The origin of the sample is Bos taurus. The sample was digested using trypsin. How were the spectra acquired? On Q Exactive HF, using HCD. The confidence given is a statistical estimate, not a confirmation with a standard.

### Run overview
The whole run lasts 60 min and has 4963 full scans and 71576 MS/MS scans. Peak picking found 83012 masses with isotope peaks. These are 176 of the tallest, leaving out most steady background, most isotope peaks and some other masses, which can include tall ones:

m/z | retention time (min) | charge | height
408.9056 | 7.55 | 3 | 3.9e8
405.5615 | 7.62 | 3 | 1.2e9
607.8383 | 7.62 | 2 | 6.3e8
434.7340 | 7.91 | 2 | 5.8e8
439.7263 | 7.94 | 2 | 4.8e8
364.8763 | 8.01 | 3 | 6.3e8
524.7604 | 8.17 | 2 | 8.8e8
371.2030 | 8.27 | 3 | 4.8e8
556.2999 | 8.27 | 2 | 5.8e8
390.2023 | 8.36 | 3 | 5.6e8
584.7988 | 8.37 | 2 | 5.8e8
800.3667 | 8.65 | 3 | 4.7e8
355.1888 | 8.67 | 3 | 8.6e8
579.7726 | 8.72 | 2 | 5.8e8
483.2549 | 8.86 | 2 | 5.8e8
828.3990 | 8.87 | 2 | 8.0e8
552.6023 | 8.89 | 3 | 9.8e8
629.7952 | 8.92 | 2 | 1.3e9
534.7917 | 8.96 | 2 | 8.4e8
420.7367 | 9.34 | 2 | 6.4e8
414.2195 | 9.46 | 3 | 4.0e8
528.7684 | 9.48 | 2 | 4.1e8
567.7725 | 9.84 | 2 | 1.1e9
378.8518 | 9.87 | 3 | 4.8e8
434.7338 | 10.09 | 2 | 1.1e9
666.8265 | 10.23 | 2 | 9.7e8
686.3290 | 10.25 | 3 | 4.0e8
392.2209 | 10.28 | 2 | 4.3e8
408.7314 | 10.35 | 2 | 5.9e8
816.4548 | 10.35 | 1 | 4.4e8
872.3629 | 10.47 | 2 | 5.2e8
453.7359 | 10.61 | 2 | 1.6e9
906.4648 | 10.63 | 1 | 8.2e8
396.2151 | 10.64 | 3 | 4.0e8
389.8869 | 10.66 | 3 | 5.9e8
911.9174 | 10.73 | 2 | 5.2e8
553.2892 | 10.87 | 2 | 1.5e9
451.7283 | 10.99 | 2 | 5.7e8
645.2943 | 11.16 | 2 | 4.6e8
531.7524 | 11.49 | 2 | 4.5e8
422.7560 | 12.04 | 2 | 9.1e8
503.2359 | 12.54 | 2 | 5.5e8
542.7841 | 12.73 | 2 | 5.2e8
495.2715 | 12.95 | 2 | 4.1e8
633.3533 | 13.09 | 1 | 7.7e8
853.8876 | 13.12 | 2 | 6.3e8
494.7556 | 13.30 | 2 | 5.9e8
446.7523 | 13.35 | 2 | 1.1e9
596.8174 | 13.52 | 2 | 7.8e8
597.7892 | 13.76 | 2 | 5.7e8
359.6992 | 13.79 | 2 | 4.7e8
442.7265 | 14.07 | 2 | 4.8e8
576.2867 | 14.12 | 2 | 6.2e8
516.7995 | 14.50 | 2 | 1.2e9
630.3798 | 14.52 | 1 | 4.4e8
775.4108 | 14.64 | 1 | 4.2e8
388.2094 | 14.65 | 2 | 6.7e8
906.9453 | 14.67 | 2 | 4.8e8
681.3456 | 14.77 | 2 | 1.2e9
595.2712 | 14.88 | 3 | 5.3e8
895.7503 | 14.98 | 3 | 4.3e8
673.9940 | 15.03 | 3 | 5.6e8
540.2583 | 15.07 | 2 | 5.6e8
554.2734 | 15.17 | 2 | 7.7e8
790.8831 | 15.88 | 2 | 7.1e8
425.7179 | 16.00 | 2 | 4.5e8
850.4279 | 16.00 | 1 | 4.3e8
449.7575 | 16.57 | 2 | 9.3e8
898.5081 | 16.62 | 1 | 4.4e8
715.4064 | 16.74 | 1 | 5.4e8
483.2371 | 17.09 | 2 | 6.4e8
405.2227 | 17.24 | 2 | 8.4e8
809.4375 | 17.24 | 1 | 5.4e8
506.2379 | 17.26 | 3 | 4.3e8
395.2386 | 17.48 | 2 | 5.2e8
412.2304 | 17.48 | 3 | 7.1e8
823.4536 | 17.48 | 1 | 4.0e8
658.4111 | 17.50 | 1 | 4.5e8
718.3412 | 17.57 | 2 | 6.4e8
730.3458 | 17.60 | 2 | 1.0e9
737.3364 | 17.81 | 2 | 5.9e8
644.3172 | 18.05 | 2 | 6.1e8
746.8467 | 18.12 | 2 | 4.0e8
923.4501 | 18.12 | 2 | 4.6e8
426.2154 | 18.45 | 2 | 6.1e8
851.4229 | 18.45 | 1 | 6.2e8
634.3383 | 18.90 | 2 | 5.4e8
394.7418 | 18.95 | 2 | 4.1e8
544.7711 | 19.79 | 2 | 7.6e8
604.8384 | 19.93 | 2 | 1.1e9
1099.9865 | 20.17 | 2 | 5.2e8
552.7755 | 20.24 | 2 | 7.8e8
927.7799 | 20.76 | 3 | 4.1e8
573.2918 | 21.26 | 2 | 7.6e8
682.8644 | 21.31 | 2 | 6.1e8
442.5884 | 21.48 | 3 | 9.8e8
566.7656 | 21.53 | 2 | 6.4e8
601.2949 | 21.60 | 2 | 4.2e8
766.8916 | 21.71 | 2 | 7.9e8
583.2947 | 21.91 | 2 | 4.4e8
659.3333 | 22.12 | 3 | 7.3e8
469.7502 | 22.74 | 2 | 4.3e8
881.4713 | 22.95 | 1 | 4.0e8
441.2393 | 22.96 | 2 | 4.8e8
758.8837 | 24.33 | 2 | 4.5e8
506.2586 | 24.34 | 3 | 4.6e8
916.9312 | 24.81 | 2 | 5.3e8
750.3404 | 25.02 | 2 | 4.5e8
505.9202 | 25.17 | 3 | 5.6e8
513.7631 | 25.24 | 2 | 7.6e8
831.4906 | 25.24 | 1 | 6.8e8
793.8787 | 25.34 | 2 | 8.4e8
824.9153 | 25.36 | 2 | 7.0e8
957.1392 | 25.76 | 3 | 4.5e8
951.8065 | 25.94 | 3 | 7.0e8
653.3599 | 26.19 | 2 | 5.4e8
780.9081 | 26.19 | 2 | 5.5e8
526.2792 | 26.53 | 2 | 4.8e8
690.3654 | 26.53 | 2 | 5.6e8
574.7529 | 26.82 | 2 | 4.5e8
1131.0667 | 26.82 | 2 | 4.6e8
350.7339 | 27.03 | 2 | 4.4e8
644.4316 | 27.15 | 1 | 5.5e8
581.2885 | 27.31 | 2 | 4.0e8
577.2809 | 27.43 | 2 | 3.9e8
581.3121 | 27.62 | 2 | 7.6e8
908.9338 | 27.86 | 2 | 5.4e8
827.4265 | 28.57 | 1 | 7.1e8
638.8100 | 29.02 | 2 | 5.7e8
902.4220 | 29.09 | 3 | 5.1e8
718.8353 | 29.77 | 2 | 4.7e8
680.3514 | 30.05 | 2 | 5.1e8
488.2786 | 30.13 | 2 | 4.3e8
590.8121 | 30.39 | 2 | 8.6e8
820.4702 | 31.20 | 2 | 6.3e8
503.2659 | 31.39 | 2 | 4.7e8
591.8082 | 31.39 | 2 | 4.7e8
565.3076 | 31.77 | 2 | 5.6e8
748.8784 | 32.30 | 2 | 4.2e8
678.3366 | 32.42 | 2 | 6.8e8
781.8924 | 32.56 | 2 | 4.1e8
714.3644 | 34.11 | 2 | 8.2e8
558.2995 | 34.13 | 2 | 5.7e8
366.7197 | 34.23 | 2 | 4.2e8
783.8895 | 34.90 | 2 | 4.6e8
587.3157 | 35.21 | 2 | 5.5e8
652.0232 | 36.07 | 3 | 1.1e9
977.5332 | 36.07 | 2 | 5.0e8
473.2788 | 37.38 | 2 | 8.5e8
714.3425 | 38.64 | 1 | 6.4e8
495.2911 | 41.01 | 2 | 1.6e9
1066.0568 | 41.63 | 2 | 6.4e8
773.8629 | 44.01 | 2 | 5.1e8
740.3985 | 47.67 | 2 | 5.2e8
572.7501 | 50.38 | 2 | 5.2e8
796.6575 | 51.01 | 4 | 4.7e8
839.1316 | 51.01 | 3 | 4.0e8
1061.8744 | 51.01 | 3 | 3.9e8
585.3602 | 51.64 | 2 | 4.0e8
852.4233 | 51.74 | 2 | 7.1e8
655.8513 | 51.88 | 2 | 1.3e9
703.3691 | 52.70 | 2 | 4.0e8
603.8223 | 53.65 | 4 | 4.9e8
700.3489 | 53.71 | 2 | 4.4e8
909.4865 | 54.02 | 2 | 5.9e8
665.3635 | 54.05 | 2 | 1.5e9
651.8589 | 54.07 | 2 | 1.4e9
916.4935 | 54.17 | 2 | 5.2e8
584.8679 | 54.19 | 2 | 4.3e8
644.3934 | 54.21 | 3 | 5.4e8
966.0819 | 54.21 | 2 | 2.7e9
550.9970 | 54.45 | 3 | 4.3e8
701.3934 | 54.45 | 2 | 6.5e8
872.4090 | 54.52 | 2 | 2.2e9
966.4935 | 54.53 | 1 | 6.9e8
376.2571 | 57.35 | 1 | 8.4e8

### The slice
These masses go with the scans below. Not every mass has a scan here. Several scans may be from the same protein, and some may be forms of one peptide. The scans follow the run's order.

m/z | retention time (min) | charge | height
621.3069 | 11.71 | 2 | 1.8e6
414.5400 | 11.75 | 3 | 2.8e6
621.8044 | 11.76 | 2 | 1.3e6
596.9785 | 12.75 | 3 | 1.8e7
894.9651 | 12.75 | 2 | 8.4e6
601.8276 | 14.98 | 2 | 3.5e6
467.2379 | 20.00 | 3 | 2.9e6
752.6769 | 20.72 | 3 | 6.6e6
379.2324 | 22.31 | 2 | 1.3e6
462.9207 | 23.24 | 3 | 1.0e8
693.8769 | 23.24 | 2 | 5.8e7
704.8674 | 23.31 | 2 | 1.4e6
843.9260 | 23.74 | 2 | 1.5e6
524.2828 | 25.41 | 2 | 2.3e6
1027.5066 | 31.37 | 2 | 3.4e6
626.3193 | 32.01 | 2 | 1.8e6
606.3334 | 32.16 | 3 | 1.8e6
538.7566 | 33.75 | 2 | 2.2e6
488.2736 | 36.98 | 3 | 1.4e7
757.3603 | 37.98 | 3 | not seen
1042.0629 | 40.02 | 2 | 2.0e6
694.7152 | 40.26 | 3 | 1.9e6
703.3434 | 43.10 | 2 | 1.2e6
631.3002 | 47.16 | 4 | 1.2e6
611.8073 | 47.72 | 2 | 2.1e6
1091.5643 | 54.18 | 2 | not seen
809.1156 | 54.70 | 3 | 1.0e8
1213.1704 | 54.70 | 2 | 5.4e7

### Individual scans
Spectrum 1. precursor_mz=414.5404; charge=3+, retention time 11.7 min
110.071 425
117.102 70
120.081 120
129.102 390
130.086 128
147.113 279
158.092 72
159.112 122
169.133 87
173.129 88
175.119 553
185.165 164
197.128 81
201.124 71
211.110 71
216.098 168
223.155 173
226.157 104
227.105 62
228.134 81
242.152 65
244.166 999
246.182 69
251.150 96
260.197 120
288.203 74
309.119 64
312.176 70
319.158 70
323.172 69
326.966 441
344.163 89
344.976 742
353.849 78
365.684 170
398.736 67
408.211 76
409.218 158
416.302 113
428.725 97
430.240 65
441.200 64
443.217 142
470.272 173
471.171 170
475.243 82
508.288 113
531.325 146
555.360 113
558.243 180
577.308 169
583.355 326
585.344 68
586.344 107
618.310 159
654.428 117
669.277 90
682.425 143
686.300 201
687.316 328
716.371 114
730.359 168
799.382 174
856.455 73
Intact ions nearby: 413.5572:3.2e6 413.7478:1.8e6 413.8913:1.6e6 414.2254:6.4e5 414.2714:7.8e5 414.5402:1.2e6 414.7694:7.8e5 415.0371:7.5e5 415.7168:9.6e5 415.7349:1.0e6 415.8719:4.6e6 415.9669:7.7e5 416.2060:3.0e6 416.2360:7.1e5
Explained peaks: imm. H = 110.071, y1-NH3 = 158.092, y1 = 175.119, b2-NH3 = 211.110, b2 = 228.134, y2 = 312.176, b4 = 443.217, y4 = 558.243, y5-NH3 = 669.277, y5 = 686.300, b7 = 799.382
Peptide matches: {"VQSQLQDMHR": "almost certain, 99%"}
Protein: Laminin subunit alpha-5 (LAMA5, A0A3Q1MA79)

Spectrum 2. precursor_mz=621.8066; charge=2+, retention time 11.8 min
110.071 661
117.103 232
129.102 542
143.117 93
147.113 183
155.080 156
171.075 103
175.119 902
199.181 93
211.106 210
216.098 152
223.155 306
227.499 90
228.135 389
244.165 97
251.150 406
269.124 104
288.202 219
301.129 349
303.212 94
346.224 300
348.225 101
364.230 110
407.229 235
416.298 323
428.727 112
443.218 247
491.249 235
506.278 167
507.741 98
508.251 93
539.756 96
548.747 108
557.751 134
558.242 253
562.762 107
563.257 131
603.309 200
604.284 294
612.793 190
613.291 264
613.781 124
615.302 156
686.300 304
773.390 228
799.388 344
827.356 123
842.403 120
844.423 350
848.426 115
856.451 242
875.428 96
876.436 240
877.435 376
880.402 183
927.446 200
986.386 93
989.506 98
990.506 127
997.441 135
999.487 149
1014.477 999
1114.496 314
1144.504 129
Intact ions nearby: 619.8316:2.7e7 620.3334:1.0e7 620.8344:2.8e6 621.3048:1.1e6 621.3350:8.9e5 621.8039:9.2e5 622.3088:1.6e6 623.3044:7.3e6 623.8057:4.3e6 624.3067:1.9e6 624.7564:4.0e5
Explained peaks: imm. H = 110.071, y1 = 175.119, b2-NH3 = 211.106, b2 = 228.135, b4 = 443.218, y8++ = 507.741, y4 = 558.242, y9-H2O++ = 562.762, y9-NH3++ = 563.257, precursor-NH3++ = 612.793, precursor-NH3++ M+1 = 613.291, y5 = 686.300, b7 = 799.388, y7 = 927.446, y8-NH3 = 997.441, y8 = 1014.477
Peptide matches: {"VQSQLQDMHR via the M+1 peak": "almost certain, 99%"}
Protein: Laminin subunit alpha-5 (LAMA5, A0A3Q1MA79)

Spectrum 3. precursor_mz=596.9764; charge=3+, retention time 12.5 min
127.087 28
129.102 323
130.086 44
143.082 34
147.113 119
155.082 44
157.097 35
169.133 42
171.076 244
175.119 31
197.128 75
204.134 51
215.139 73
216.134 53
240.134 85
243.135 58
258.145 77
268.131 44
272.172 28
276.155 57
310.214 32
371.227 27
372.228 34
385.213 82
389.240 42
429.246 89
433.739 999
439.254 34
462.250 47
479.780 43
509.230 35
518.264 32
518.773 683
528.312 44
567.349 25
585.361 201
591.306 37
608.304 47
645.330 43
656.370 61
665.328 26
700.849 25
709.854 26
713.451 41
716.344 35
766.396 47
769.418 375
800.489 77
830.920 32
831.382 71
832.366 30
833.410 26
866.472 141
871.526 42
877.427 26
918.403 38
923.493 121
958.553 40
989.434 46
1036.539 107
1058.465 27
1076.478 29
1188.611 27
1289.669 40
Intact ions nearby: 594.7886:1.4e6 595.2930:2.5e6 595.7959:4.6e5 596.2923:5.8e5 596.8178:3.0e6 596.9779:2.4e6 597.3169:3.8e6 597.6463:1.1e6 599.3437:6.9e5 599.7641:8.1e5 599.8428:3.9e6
Explained peaks: y1-H2O = 129.102, y1-NH3 = 130.086, y1 = 147.113, b2-H2O = 240.134, b2 = 258.145, y2 = 276.155, int PVL = 310.214, b3 = 371.227, y3 = 389.240, int PVLE = 439.254, y9++ = 479.780, y5-H2O = 567.349, y5 = 585.361, precursor-NH3+++ = 591.306, y12++ = 645.330, b13++ = 700.849, y13++ = 709.854, y6 = 713.451, b6 = 716.344, y14++ = 766.396, y7 = 800.489, y15++ = 830.920, b7 = 831.382, y8 = 871.526, b8 = 918.403, y9 = 958.553, b9 = 989.434, b10-H2O = 1058.465, b10 = 1076.478, y11 = 1188.611, y12 = 1289.669
Peptide matches: {"KELETDDSASKPVLEK": "almost certain, 99%"}
Protein: BPI fold containing family A, member 2C (BSP30C, Q0PH99)

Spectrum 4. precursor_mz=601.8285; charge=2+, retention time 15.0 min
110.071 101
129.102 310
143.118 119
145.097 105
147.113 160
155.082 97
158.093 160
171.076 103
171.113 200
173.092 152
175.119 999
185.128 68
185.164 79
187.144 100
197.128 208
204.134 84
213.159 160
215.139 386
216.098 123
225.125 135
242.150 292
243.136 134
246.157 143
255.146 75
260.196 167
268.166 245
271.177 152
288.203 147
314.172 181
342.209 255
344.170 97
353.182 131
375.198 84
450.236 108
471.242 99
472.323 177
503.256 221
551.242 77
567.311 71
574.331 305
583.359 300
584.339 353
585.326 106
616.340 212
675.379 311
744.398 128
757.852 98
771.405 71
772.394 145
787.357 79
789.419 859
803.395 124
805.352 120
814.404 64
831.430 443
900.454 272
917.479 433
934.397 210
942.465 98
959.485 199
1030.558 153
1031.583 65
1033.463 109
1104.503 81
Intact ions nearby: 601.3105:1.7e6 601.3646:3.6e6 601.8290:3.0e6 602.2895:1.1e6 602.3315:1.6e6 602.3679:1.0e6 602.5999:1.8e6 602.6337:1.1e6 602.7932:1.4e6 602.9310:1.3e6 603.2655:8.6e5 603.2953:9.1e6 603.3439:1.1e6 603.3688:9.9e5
Explained peaks: a2 = 145.097, b2-H2O = 155.082, y1-NH3 = 158.093, b2 = 173.092, y1 = 175.119, b3-H2O = 268.166, y2-NH3 = 271.177, y2 = 288.203, y8-H2O++ = 450.236, y5 = 574.331, y6 = 675.379, y7-H2O = 771.405, y7-NH3 = 772.394, y7 = 789.419, y8-NH3 = 900.454, y8 = 917.479, y9 = 1030.558
Peptide matches: {"ATLQNTGTQLR": "almost certain, 99%"}
Protein: Laminin subunit alpha-5 (LAMA5, A0A3Q1MA79)
Looks chimeric with: VAVEEVDEEGK (2+), giving y1 = 147.113, b2 = 171.113, y2 = 204.134, y7 = 805.352, y8 = 934.397, y9 = 1033.463, y10 = 1104.503

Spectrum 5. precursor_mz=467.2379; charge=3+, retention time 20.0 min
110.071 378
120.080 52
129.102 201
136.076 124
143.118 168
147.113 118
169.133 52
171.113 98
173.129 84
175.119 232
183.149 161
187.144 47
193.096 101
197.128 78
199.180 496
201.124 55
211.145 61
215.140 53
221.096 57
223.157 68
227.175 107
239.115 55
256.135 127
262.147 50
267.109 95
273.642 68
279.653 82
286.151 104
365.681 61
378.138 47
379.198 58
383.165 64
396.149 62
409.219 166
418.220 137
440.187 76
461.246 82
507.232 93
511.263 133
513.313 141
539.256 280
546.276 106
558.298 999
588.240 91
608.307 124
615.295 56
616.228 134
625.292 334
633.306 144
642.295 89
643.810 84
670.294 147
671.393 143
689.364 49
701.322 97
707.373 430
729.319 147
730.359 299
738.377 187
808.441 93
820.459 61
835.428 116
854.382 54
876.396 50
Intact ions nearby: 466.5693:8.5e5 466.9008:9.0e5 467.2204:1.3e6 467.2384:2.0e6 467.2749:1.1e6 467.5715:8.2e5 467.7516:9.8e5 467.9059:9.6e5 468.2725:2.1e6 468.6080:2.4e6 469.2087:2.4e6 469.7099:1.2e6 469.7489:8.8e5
Explained peaks: imm. H = 110.071, imm. Y = 136.076, a2 = 143.118, b2 = 171.113, y1 = 175.119, y5++ = 279.653, int EEH-H2O = 378.138, int EEH = 396.149, y4 = 461.246, y5 = 558.298, y10++ = 615.295, y11++ = 643.810, a6 = 701.322, b6 = 729.319, y7 = 808.441
Peptide matches: {"LGYEEHIPGQTR": "almost certain, 99%"}
Protein: Clustered mitochondria protein homolog (CLUH, E1BIA7)
Looks chimeric with: LIVTQTMK (2+), giving y1 = 147.113, b2 = 227.175, y3 = 379.198, y5 = 608.307, y6 = 707.373, y7 = 820.459

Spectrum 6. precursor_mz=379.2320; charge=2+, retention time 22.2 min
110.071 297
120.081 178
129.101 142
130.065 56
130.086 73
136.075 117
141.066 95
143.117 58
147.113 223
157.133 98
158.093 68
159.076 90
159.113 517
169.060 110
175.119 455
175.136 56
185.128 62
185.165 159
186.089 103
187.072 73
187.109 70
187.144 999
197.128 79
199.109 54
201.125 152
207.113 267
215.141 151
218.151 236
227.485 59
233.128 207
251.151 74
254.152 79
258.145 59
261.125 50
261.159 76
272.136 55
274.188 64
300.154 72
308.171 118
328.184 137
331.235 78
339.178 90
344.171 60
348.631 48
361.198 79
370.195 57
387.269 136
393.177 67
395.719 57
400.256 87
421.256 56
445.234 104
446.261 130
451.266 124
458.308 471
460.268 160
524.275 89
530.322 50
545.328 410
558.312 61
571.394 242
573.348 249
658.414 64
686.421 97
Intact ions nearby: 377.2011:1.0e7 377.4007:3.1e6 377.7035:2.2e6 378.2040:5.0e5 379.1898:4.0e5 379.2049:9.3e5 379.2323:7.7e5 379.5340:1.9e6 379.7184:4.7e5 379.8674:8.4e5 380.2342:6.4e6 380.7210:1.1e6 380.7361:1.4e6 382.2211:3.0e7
Explained peaks: y1-NH3 = 158.093, a2 = 159.076, b2-H2O = 169.060, y1 = 175.119, b2 = 187.072, y2 = 274.188, b3 = 300.154, y3 = 387.269, y4 = 458.308, y5 = 571.394, y6 = 686.421
Peptide matches: {"ADIALVR": "almost certain, 99%"}
Protein: tryptase (PRSS22, E1BNJ9)

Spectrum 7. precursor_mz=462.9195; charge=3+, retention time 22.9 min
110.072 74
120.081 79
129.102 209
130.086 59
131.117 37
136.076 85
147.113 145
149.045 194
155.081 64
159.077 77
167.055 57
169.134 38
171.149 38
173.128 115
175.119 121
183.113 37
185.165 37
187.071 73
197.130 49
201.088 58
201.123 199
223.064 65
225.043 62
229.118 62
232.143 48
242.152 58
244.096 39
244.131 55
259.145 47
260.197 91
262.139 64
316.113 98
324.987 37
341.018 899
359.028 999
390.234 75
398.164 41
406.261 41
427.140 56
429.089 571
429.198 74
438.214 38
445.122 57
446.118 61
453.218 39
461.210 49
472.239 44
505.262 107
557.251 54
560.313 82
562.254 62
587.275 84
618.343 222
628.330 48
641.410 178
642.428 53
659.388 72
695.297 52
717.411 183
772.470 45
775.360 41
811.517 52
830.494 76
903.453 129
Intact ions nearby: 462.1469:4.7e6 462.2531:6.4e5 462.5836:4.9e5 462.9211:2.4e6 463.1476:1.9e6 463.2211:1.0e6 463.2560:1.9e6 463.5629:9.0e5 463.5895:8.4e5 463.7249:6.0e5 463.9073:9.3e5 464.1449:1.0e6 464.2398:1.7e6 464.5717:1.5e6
Explained peaks: y1-H2O = 129.102, y1-NH3 = 130.086, y1 = 147.113, b2 = 242.152, y2-H2O = 244.131, y2 = 262.139, y3 = 390.234, y4 = 505.262, b5 = 557.251, y5 = 618.343, y11-H2O++ = 628.330, y6 = 717.411, y7 = 830.494
Peptide matches: {"IQDAEIVLDKDK": "almost certain, 99%"}
Protein: BPI fold containing family A, member 2C (BSP30C, Q0PH99)

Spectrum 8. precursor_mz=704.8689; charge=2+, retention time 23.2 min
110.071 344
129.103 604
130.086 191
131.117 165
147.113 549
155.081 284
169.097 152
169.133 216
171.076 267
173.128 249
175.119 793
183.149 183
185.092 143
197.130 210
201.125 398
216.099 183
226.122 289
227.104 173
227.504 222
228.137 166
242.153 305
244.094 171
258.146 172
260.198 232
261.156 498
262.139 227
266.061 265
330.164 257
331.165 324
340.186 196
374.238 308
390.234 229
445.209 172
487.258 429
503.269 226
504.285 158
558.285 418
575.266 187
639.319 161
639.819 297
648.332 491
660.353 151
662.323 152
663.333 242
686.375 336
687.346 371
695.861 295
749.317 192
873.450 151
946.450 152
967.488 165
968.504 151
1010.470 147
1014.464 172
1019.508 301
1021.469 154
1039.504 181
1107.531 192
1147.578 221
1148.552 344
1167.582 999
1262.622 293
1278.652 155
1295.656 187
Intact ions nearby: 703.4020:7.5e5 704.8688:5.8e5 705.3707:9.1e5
Explained peaks: -
Peptide matches: no reliable match

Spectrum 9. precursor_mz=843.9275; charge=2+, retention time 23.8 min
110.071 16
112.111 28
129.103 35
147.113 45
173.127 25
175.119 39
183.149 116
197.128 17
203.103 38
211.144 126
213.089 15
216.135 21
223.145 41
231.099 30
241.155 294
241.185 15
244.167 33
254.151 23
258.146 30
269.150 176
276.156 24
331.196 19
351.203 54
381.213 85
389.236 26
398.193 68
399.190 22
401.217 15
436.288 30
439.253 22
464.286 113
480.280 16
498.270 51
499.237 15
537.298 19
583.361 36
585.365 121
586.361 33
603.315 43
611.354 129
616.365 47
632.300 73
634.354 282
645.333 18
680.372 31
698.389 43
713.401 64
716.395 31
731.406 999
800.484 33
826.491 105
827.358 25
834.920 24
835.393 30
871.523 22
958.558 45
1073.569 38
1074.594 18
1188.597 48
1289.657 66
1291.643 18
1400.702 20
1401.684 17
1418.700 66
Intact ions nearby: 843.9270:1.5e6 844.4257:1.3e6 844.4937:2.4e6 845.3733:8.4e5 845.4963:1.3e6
Relative to scan 3, this peptide measures about 102.07 Da lighter. Recurring here: that scan's y3, y5, y7, y8, y9, y11, y12 and y12++.
Explained peaks: y1-H2O = 129.103, y1 = 147.113, a2 = 241.155, y2-H2O = 258.146, b2 = 269.150, y2 = 276.156, y3 = 389.236, b3 = 398.193, int PVLE = 439.253, b4 = 499.237, y10++ = 537.298, y5 = 585.365, y12++ = 645.333, y7 = 800.484, precursor-H2O++ = 834.920, y8 = 871.523, y9 = 958.558, y11 = 1188.597, y12 = 1289.657, y13-H2O = 1400.702, y13-NH3 = 1401.684, y13 = 1418.700
Peptide matches: {"[Delta:H(2)C(2)]-ELETDDSASKPVLEK": "highly likely, 85%", "anything else": "less likely, 15%"}
Protein: BPI fold containing family A, member 2C (BSP30C, Q0PH99)

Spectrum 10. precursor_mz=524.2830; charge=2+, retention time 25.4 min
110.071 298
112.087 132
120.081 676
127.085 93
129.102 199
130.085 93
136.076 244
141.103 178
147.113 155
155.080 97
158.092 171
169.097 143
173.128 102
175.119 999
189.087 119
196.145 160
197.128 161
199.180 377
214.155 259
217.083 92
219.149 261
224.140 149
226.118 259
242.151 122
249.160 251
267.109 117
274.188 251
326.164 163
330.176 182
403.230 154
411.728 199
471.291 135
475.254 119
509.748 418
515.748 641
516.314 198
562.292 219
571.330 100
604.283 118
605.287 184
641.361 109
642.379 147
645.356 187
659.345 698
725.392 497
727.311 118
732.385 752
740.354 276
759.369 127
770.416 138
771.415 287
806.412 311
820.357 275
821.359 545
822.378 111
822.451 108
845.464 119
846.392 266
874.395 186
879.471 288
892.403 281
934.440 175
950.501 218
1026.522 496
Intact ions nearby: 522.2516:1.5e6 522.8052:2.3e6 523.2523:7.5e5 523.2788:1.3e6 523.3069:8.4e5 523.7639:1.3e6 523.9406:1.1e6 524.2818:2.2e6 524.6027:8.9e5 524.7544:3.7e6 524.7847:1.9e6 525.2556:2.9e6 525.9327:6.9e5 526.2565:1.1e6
Explained peaks: imm. R-NH3 = 112.087, imm. F = 120.081, y1-NH3 = 158.092, y1 = 175.119, a2 = 214.155, b2-H2O = 224.140, b2 = 242.151, y2 = 274.188, y7++ = 330.176, y5 = 475.254, y6 = 562.292, y7 = 659.345, y8 = 806.412
Peptide matches: {"QLFPSGGSVR": "highly likely, 90%"}
Protein: Laminin subunit alpha-5 (LAMA5, A0A3Q1MA79)

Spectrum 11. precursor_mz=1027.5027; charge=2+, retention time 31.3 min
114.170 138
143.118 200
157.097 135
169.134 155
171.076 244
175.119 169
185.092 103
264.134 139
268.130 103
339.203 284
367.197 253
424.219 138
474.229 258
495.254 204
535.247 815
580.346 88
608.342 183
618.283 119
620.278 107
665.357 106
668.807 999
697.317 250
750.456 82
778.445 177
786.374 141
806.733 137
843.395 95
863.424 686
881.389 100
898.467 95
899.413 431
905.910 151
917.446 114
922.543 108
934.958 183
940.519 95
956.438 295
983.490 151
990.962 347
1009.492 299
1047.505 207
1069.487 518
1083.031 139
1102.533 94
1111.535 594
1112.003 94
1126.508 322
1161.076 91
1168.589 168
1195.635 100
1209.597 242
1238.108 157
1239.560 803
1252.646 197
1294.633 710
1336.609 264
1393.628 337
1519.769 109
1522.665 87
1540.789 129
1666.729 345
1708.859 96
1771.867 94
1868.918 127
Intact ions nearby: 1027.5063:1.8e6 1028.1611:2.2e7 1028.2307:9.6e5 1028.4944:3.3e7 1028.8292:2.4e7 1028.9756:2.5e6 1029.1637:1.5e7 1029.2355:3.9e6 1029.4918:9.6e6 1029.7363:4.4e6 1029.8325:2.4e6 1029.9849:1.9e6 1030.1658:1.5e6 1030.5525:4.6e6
Explained peaks: a2 = 157.097, y1 = 175.119, b2 = 185.092, b3-H2O = 264.134, y16++ = 934.958, y17++ = 983.490, y15 = 1771.867, y16 = 1868.918
Peptide matches: {"SPPGPHYETTQQLEALER via the M+1 peak": "less likely, 35%", "GQPVGGLRFEGGHGPSGAAM[Oxidation]R": "less likely, 20%", "anything else": "about even, 45%"}
Protein: Laminin subunit alpha-5 (LAMA5, A0A3Q1MA79), if the peptide is right

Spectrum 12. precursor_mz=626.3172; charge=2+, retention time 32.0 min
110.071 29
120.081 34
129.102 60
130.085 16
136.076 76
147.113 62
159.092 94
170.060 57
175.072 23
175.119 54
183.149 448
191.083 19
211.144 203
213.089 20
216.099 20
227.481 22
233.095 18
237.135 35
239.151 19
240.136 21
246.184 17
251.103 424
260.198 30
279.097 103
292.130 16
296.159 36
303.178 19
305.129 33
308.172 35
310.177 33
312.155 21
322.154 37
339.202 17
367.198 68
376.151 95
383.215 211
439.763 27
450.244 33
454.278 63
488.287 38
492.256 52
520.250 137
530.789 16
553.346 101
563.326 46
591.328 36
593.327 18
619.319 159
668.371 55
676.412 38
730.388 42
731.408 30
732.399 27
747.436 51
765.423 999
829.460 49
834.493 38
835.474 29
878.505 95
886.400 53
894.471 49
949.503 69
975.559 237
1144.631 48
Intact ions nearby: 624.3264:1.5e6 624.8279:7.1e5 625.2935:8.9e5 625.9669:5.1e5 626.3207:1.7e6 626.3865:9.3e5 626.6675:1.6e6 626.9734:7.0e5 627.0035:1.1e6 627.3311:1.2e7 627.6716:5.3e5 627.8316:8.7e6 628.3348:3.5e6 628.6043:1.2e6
Explained peaks: imm. F = 120.081, b2 = 175.072, y1 = 175.119, y2 = 303.178, y3 = 450.244, y4 = 563.326, y5 = 676.412, y6 = 747.436, y7 = 834.493, y8 = 949.503
Peptide matches: {"SSQDSALLFQR": "highly likely, 90%"}
Protein: Laminin subunit alpha-5 (LAMA5, A0A3Q1MA79)

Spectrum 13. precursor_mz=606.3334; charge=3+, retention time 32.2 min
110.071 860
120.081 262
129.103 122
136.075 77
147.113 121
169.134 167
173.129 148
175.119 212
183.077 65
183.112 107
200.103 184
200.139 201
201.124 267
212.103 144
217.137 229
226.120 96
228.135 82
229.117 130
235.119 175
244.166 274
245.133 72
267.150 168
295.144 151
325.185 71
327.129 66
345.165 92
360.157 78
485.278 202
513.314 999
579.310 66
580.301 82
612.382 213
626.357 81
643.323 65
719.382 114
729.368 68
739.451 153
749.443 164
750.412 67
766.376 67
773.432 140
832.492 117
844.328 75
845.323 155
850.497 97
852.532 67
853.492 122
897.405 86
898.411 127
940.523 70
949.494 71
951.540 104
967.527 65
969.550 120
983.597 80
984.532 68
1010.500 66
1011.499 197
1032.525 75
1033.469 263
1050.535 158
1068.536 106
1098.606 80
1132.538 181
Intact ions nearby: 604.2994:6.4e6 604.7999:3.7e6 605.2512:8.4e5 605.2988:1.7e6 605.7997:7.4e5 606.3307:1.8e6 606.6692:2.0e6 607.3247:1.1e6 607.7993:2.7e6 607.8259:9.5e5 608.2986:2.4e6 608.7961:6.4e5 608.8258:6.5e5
Explained peaks: imm. H = 110.071, imm. F = 120.081, y1 = 175.119, b2 = 235.119, b3-H2O = 345.165, y5 = 513.314, y6 = 612.382, b7 = 719.382, y7 = 749.443, y8 = 850.497, b9-H2O = 949.494, y9 = 951.540, b10-H2O = 1050.535, b10 = 1068.536, y10 = 1098.606
Peptide matches: {"HPQGTVVFTTHVPALGR": "almost certain, 99%"}
Protein: Laminin subunit alpha-5 (LAMA5, A0A3Q1MA79)

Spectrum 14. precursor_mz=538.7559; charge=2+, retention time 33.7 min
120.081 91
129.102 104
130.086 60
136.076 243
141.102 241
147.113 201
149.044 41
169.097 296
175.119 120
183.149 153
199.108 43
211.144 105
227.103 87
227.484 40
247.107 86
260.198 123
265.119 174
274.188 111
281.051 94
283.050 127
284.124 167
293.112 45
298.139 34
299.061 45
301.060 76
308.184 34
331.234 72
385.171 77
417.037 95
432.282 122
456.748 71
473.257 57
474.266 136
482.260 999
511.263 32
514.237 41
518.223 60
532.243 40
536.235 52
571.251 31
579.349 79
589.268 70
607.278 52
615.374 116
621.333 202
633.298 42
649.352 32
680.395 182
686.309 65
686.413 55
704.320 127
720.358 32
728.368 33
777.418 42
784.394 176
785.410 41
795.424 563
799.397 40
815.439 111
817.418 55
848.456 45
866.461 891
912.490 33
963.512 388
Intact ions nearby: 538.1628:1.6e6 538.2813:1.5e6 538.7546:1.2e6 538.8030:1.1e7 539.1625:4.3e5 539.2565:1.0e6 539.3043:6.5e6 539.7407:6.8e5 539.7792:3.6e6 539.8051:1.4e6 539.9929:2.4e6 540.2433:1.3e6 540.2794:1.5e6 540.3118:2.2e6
Explained peaks: imm. F = 120.081, imm. Y = 136.076, y1 = 175.119, a2 = 265.119, y2 = 274.188, b2 = 293.112, y4 = 474.266, y5 = 621.333, y6 = 784.394
Peptide matches: {"EYYFAEVR": "almost certain, 99%"}
Protein: Serpin family D member 1 (SERPIND1, F6R4P6)
Looks chimeric with: IPADTFTALK (2+), giving y1 = 147.113, b2 = 211.144, y2 = 260.198, y3 = 331.234, y4 = 432.282, y5 = 579.349, y6 = 680.395, y7 = 795.424, y8 = 866.461, y9 = 963.512

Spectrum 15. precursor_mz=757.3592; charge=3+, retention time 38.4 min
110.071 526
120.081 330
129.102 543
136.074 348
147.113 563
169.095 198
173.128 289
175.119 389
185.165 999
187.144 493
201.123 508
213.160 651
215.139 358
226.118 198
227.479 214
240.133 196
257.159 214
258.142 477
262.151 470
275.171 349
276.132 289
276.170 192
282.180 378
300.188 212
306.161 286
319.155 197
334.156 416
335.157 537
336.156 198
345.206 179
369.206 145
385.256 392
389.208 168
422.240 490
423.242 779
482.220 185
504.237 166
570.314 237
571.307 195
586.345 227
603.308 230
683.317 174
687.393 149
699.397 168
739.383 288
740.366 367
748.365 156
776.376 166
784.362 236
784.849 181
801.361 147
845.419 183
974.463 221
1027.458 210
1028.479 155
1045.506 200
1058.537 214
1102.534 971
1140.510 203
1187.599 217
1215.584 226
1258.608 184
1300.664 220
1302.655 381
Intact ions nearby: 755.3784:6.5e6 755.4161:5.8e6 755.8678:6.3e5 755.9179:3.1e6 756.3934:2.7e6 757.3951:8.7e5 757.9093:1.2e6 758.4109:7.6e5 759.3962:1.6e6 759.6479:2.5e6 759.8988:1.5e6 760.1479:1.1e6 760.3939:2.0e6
Explained peaks: imm. H = 110.071, imm. F = 120.081, y1-H2O = 129.102, imm. Y = 136.074, y1 = 147.113, a2 = 185.165, b2 = 213.160, b8-H2O++ = 504.237, y14++ = 784.362, b9 = 1140.510
Peptide matches: {"IVYYYHDADGQFHLIDGDK via the M+1 peak": "more likely than not, 65%", "anything else": "less likely, 35%"}
Protein: Phosphoacetylglucosamine mutase (PGM3, A0A3Q1LUV2), if the peptide is right

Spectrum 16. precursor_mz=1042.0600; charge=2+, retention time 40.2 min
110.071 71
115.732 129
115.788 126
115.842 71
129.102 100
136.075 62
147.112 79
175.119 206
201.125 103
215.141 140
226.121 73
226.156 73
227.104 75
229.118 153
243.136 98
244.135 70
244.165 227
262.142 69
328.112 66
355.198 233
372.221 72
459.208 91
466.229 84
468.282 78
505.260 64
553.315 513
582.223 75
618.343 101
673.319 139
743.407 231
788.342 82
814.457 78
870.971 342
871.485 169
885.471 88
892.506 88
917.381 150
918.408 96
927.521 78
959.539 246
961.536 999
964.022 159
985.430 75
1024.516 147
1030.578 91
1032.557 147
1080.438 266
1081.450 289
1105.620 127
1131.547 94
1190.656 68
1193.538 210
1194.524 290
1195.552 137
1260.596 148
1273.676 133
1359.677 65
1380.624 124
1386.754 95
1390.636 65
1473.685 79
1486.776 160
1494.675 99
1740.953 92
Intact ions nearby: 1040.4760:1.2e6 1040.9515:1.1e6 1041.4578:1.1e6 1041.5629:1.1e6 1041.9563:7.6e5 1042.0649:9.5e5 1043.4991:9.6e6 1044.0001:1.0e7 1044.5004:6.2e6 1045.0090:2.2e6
Explained peaks: y1-H2O = 129.102, y1 = 147.112, a2 = 201.125, b2 = 229.118, y2 = 262.142, int PEK = 355.198, y3-H2O = 372.221, int LPEK = 468.282, y4 = 505.260, y5 = 618.343, y15++ = 870.971, y16++ = 927.521, y8 = 959.539, y9 = 1030.578, precursor-H2O++ = 1032.557, y11 = 1273.676, y12 = 1386.754, y15 = 1740.953
Peptide matches: {"EVLPEKIQDAEIVLDKDK via the M+1 peak": "highly likely, 90%"}
Protein: BPI fold containing family A, member 2C (BSP30C, Q0PH99)

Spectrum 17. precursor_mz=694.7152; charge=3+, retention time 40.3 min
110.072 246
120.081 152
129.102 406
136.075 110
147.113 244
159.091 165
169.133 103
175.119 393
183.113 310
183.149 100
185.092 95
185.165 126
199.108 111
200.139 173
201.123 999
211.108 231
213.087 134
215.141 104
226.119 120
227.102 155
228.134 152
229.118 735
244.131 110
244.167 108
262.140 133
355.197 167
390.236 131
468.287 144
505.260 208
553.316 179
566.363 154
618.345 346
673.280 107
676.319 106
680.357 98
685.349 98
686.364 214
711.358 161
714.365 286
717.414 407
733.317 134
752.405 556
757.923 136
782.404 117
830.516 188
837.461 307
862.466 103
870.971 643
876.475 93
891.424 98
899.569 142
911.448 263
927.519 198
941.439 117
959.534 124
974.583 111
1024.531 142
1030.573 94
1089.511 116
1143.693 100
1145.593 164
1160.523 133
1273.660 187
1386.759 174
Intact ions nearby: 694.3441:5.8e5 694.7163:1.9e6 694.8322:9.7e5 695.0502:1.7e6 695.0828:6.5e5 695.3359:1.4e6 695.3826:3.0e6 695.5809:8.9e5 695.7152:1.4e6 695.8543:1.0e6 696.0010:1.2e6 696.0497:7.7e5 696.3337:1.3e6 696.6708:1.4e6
Relative to scan 7, this peptide measures about 695.39 Da heavier. The peaks in common include that scan's y1, y2, y3, y4, y5 and y6.
Explained peaks: y1-H2O = 129.102, y1 = 147.113, int PE-CO = 199.108, a2 = 201.123, b2-H2O = 211.108, int PE = 227.102, b2 = 229.118, y2-H2O = 244.131, y2 = 262.140, int PEK = 355.197, y3 = 390.236, y4 = 505.260, y5 = 618.345, y6 = 717.414, y13++ = 757.923, y15-NH3++ = 862.466, y15++ = 870.971, y16++ = 927.519, y8 = 959.534, y9 = 1030.573, y10 = 1145.593, y11 = 1273.660, y12 = 1386.759
Peptide matches: {"EVLPEKIQDAEIVLDKDK": "almost certain, 99%"}
Protein: BPI fold containing family A, member 2C (BSP30C, Q0PH99)

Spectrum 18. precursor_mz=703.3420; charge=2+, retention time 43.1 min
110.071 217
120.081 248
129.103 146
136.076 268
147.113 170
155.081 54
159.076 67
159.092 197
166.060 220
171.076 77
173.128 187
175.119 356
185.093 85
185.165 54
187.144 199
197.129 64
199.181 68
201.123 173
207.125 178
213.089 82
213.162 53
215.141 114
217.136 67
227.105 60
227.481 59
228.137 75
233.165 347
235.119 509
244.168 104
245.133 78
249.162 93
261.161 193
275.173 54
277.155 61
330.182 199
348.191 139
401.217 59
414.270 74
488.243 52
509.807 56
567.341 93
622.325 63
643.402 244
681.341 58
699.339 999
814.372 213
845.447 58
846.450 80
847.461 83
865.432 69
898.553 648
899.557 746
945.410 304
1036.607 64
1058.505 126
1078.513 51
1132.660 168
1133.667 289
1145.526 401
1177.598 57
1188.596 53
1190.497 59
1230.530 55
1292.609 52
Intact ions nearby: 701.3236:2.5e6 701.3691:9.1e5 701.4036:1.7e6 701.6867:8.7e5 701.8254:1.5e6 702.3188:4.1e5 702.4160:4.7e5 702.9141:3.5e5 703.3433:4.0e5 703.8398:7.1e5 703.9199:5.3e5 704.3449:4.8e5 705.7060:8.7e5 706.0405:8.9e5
Explained peaks: imm. F = 120.081, y1 = 175.119, a2 = 233.165, b2 = 261.161, b3-H2O = 330.182, b3 = 348.191, y3 = 401.217, y4 = 488.243, y6-H2O = 681.341, y6 = 699.339, y7 = 814.372, y8 = 945.410, y9 = 1058.505, y10 = 1145.526, y11 = 1292.609
Peptide matches: {"LFSLMDPNSPER": "almost certain, 99%"}
Protein: Golgi to ER traffic protein 4 homolog (GET4, Q0P5I8)

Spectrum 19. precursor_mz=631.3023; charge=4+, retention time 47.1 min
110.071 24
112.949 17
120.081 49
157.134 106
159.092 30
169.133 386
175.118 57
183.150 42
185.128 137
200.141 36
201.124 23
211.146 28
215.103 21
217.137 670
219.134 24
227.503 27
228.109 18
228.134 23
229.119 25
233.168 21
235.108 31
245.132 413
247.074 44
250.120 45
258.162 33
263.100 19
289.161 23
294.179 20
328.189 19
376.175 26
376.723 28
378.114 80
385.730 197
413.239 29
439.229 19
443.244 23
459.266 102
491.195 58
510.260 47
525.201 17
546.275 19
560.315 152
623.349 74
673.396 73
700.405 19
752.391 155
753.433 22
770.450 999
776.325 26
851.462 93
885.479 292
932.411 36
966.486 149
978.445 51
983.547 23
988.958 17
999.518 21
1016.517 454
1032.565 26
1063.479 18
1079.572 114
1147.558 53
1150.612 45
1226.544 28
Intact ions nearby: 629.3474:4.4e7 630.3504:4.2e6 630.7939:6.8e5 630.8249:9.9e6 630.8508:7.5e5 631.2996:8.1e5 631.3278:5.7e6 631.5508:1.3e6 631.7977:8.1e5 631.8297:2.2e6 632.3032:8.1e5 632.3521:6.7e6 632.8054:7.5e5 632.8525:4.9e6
Explained peaks: imm. H = 110.071, imm. F = 120.081, a2 = 157.134, b2 = 185.128, y2 = 294.179, y4 = 546.275, y6 = 776.325, y16++ = 932.411, b18++ = 988.958, y9 = 1063.479, y10 = 1226.544
Peptide matches: {"LAVDFLSNEGHIYSTVDDDHFK": "highly likely, 90%"}
Protein: Replication protein A 32 kDa subunit (RPA2, F6RU89)

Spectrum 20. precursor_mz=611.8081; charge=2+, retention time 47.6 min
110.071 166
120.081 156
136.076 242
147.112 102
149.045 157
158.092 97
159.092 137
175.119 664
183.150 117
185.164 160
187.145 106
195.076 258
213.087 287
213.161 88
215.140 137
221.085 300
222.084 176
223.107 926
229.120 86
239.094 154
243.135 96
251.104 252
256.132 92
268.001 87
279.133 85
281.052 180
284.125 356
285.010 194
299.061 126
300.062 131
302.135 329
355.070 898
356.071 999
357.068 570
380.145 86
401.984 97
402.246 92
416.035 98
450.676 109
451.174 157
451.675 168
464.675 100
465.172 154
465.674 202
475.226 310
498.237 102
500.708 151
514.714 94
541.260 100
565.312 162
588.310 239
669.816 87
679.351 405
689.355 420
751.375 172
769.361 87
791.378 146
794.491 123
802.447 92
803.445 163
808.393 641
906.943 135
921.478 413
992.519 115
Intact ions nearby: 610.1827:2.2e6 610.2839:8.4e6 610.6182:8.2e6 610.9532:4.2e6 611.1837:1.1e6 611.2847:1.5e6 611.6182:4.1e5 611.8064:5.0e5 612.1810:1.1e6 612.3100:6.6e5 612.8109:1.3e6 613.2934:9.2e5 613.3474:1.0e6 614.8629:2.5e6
Explained peaks: imm. Y = 136.076, y1-NH3 = 158.092, y1 = 175.119, b2-H2O = 213.087, b3-H2O = 284.125, b3 = 302.135, y3 = 402.246, y4 = 565.312, y5 = 679.351, y6-NH3 = 791.378, y6 = 808.393, y7 = 921.478, y8 = 992.519
Peptide matches: {"[Acetyl]-TSALENYINR": "almost certain, 99%"}
Protein: U6 snRNA-associated Sm-like protein LSm8 (LSM8, Q3ZCE0)

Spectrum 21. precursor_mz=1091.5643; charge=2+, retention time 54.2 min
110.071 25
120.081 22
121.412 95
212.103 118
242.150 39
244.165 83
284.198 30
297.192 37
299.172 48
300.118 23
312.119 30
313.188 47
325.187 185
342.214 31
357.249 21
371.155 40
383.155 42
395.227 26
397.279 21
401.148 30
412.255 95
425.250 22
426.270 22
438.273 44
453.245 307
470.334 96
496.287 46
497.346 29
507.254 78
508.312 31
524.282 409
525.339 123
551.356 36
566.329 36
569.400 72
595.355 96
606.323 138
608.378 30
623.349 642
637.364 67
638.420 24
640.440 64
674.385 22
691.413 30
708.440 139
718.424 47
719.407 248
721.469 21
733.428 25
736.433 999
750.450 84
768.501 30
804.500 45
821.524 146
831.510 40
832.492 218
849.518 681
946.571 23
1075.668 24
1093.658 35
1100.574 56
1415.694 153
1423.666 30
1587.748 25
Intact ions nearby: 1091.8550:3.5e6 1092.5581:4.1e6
Explained peaks: imm. F = 120.081, y13 = 1415.694
Peptide matches: {"LALPSDAVPLTGDVYSGFGFR": "about even, 60%", "anything else": "about even, 40%"}
Protein: Laminin subunit alpha-5 (LAMA5, A0A3Q1MA79), if the peptide is right

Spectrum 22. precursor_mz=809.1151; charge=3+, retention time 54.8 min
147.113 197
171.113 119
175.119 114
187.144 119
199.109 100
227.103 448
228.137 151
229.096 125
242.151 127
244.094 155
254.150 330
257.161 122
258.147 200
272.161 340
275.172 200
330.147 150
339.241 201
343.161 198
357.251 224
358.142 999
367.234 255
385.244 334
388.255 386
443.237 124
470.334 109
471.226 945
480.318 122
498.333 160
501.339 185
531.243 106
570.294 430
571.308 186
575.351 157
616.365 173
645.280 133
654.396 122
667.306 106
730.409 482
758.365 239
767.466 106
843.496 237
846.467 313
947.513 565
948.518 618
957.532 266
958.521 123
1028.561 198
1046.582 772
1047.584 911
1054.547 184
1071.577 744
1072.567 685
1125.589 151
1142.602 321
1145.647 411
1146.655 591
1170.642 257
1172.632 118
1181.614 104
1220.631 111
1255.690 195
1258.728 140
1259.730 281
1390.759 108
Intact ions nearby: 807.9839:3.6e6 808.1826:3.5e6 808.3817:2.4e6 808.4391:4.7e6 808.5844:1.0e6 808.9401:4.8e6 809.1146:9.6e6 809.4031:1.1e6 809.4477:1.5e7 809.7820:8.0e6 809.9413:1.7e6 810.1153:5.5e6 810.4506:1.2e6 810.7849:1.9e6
Explained peaks: y1 = 147.113, b2 = 171.113, b3-H2O = 254.150, y2-H2O = 257.161, y2-NH3 = 258.147, b3 = 272.161, y2 = 275.172, int LND = 343.161, a4 = 357.251, b4-H2O = 367.234, b4 = 385.244, y3 = 388.255, a5 = 470.334, b5-H2O = 480.318, b5 = 498.333, y4 = 501.339, y5 = 616.365, y6 = 730.409, b8-H2O = 767.466, y7 = 843.496, y8 = 957.532, b10 = 1028.561, y9-NH3 = 1054.547, y9 = 1071.577, b11-NH3 = 1125.589, b11 = 1142.602, y10 = 1170.642, b12 = 1255.690
Peptide matches: {"IGTIISSLNENLVNNLNDILQK": "almost certain, 99%"}
Protein: BPI fold containing family A, member 2C (BSP30C, Q0PH99)

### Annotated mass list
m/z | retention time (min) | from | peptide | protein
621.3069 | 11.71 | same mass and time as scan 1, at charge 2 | VQSQLQDMHR | LAMA5
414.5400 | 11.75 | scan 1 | VQSQLQDMHR | LAMA5
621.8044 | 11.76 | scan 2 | VQSQLQDMHR via the M+1 peak | LAMA5
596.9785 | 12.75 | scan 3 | KELETDDSASKPVLEK | BSP30C
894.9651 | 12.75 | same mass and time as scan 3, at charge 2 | KELETDDSASKPVLEK | BSP30C
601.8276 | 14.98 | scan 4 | ATLQNTGTQLR | LAMA5
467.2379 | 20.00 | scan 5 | LGYEEHIPGQTR | CLUH
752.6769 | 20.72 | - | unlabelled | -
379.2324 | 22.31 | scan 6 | ADIALVR | PRSS22
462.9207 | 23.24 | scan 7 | IQDAEIVLDKDK | BSP30C
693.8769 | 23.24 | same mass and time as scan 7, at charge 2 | IQDAEIVLDKDK | BSP30C
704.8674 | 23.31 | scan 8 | unlabelled | -
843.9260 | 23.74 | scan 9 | [Delta:H(2)C(2)]-ELETDDSASKPVLEK | BSP30C
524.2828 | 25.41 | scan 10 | QLFPSGGSVR | LAMA5
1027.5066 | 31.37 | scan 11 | SPPGPHYETTQQLEALER via the M+1 peak (only a guess) | LAMA5, if the peptide is right
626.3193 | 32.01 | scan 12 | SSQDSALLFQR | LAMA5
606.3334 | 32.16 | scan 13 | HPQGTVVFTTHVPALGR | LAMA5
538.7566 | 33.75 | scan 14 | EYYFAEVR | SERPIND1
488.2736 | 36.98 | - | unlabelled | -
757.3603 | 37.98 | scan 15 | IVYYYHDADGQFHLIDGDK via the M+1 peak (uncertain) | PGM3, if the peptide is right
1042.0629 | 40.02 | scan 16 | EVLPEKIQDAEIVLDKDK via the M+1 peak | BSP30C
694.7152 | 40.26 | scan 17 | EVLPEKIQDAEIVLDKDK | BSP30C
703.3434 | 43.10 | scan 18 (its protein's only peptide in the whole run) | LFSLMDPNSPER | GET4 (rests on one peptide)
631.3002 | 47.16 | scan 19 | LAVDFLSNEGHIYSTVDDDHFK | RPA2
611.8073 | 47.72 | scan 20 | [Acetyl]-TSALENYINR | LSM8
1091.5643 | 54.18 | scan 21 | LALPSDAVPLTGDVYSGFGFR (uncertain) | LAMA5, if the peptide is right
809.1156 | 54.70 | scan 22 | IGTIISSLNENLVNNLNDILQK | BSP30C
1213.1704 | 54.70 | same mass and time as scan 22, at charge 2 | IGTIISSLNENLVNNLNDILQK | BSP30C

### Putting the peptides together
- Scans 1, 2, 4, 10, 12 and 13: 5 peptides of Laminin subunit alpha-5 (LAMA5, A0A3Q1MA79). These scans cover residues 1277-1293, 2579-2589, 2637-2646, 3071-3080 and 3148-3158 of its 3686 residues. Scans 11 and 21 may belong here too.
- Scans 3, 7, 9, 16, 17 and 22: 5 peptides of BPI fold containing family A, member 2C (BSP30C, Q0PH99). These scans cover residues 36-51, 72-89 and 223-244 of its 251 residues.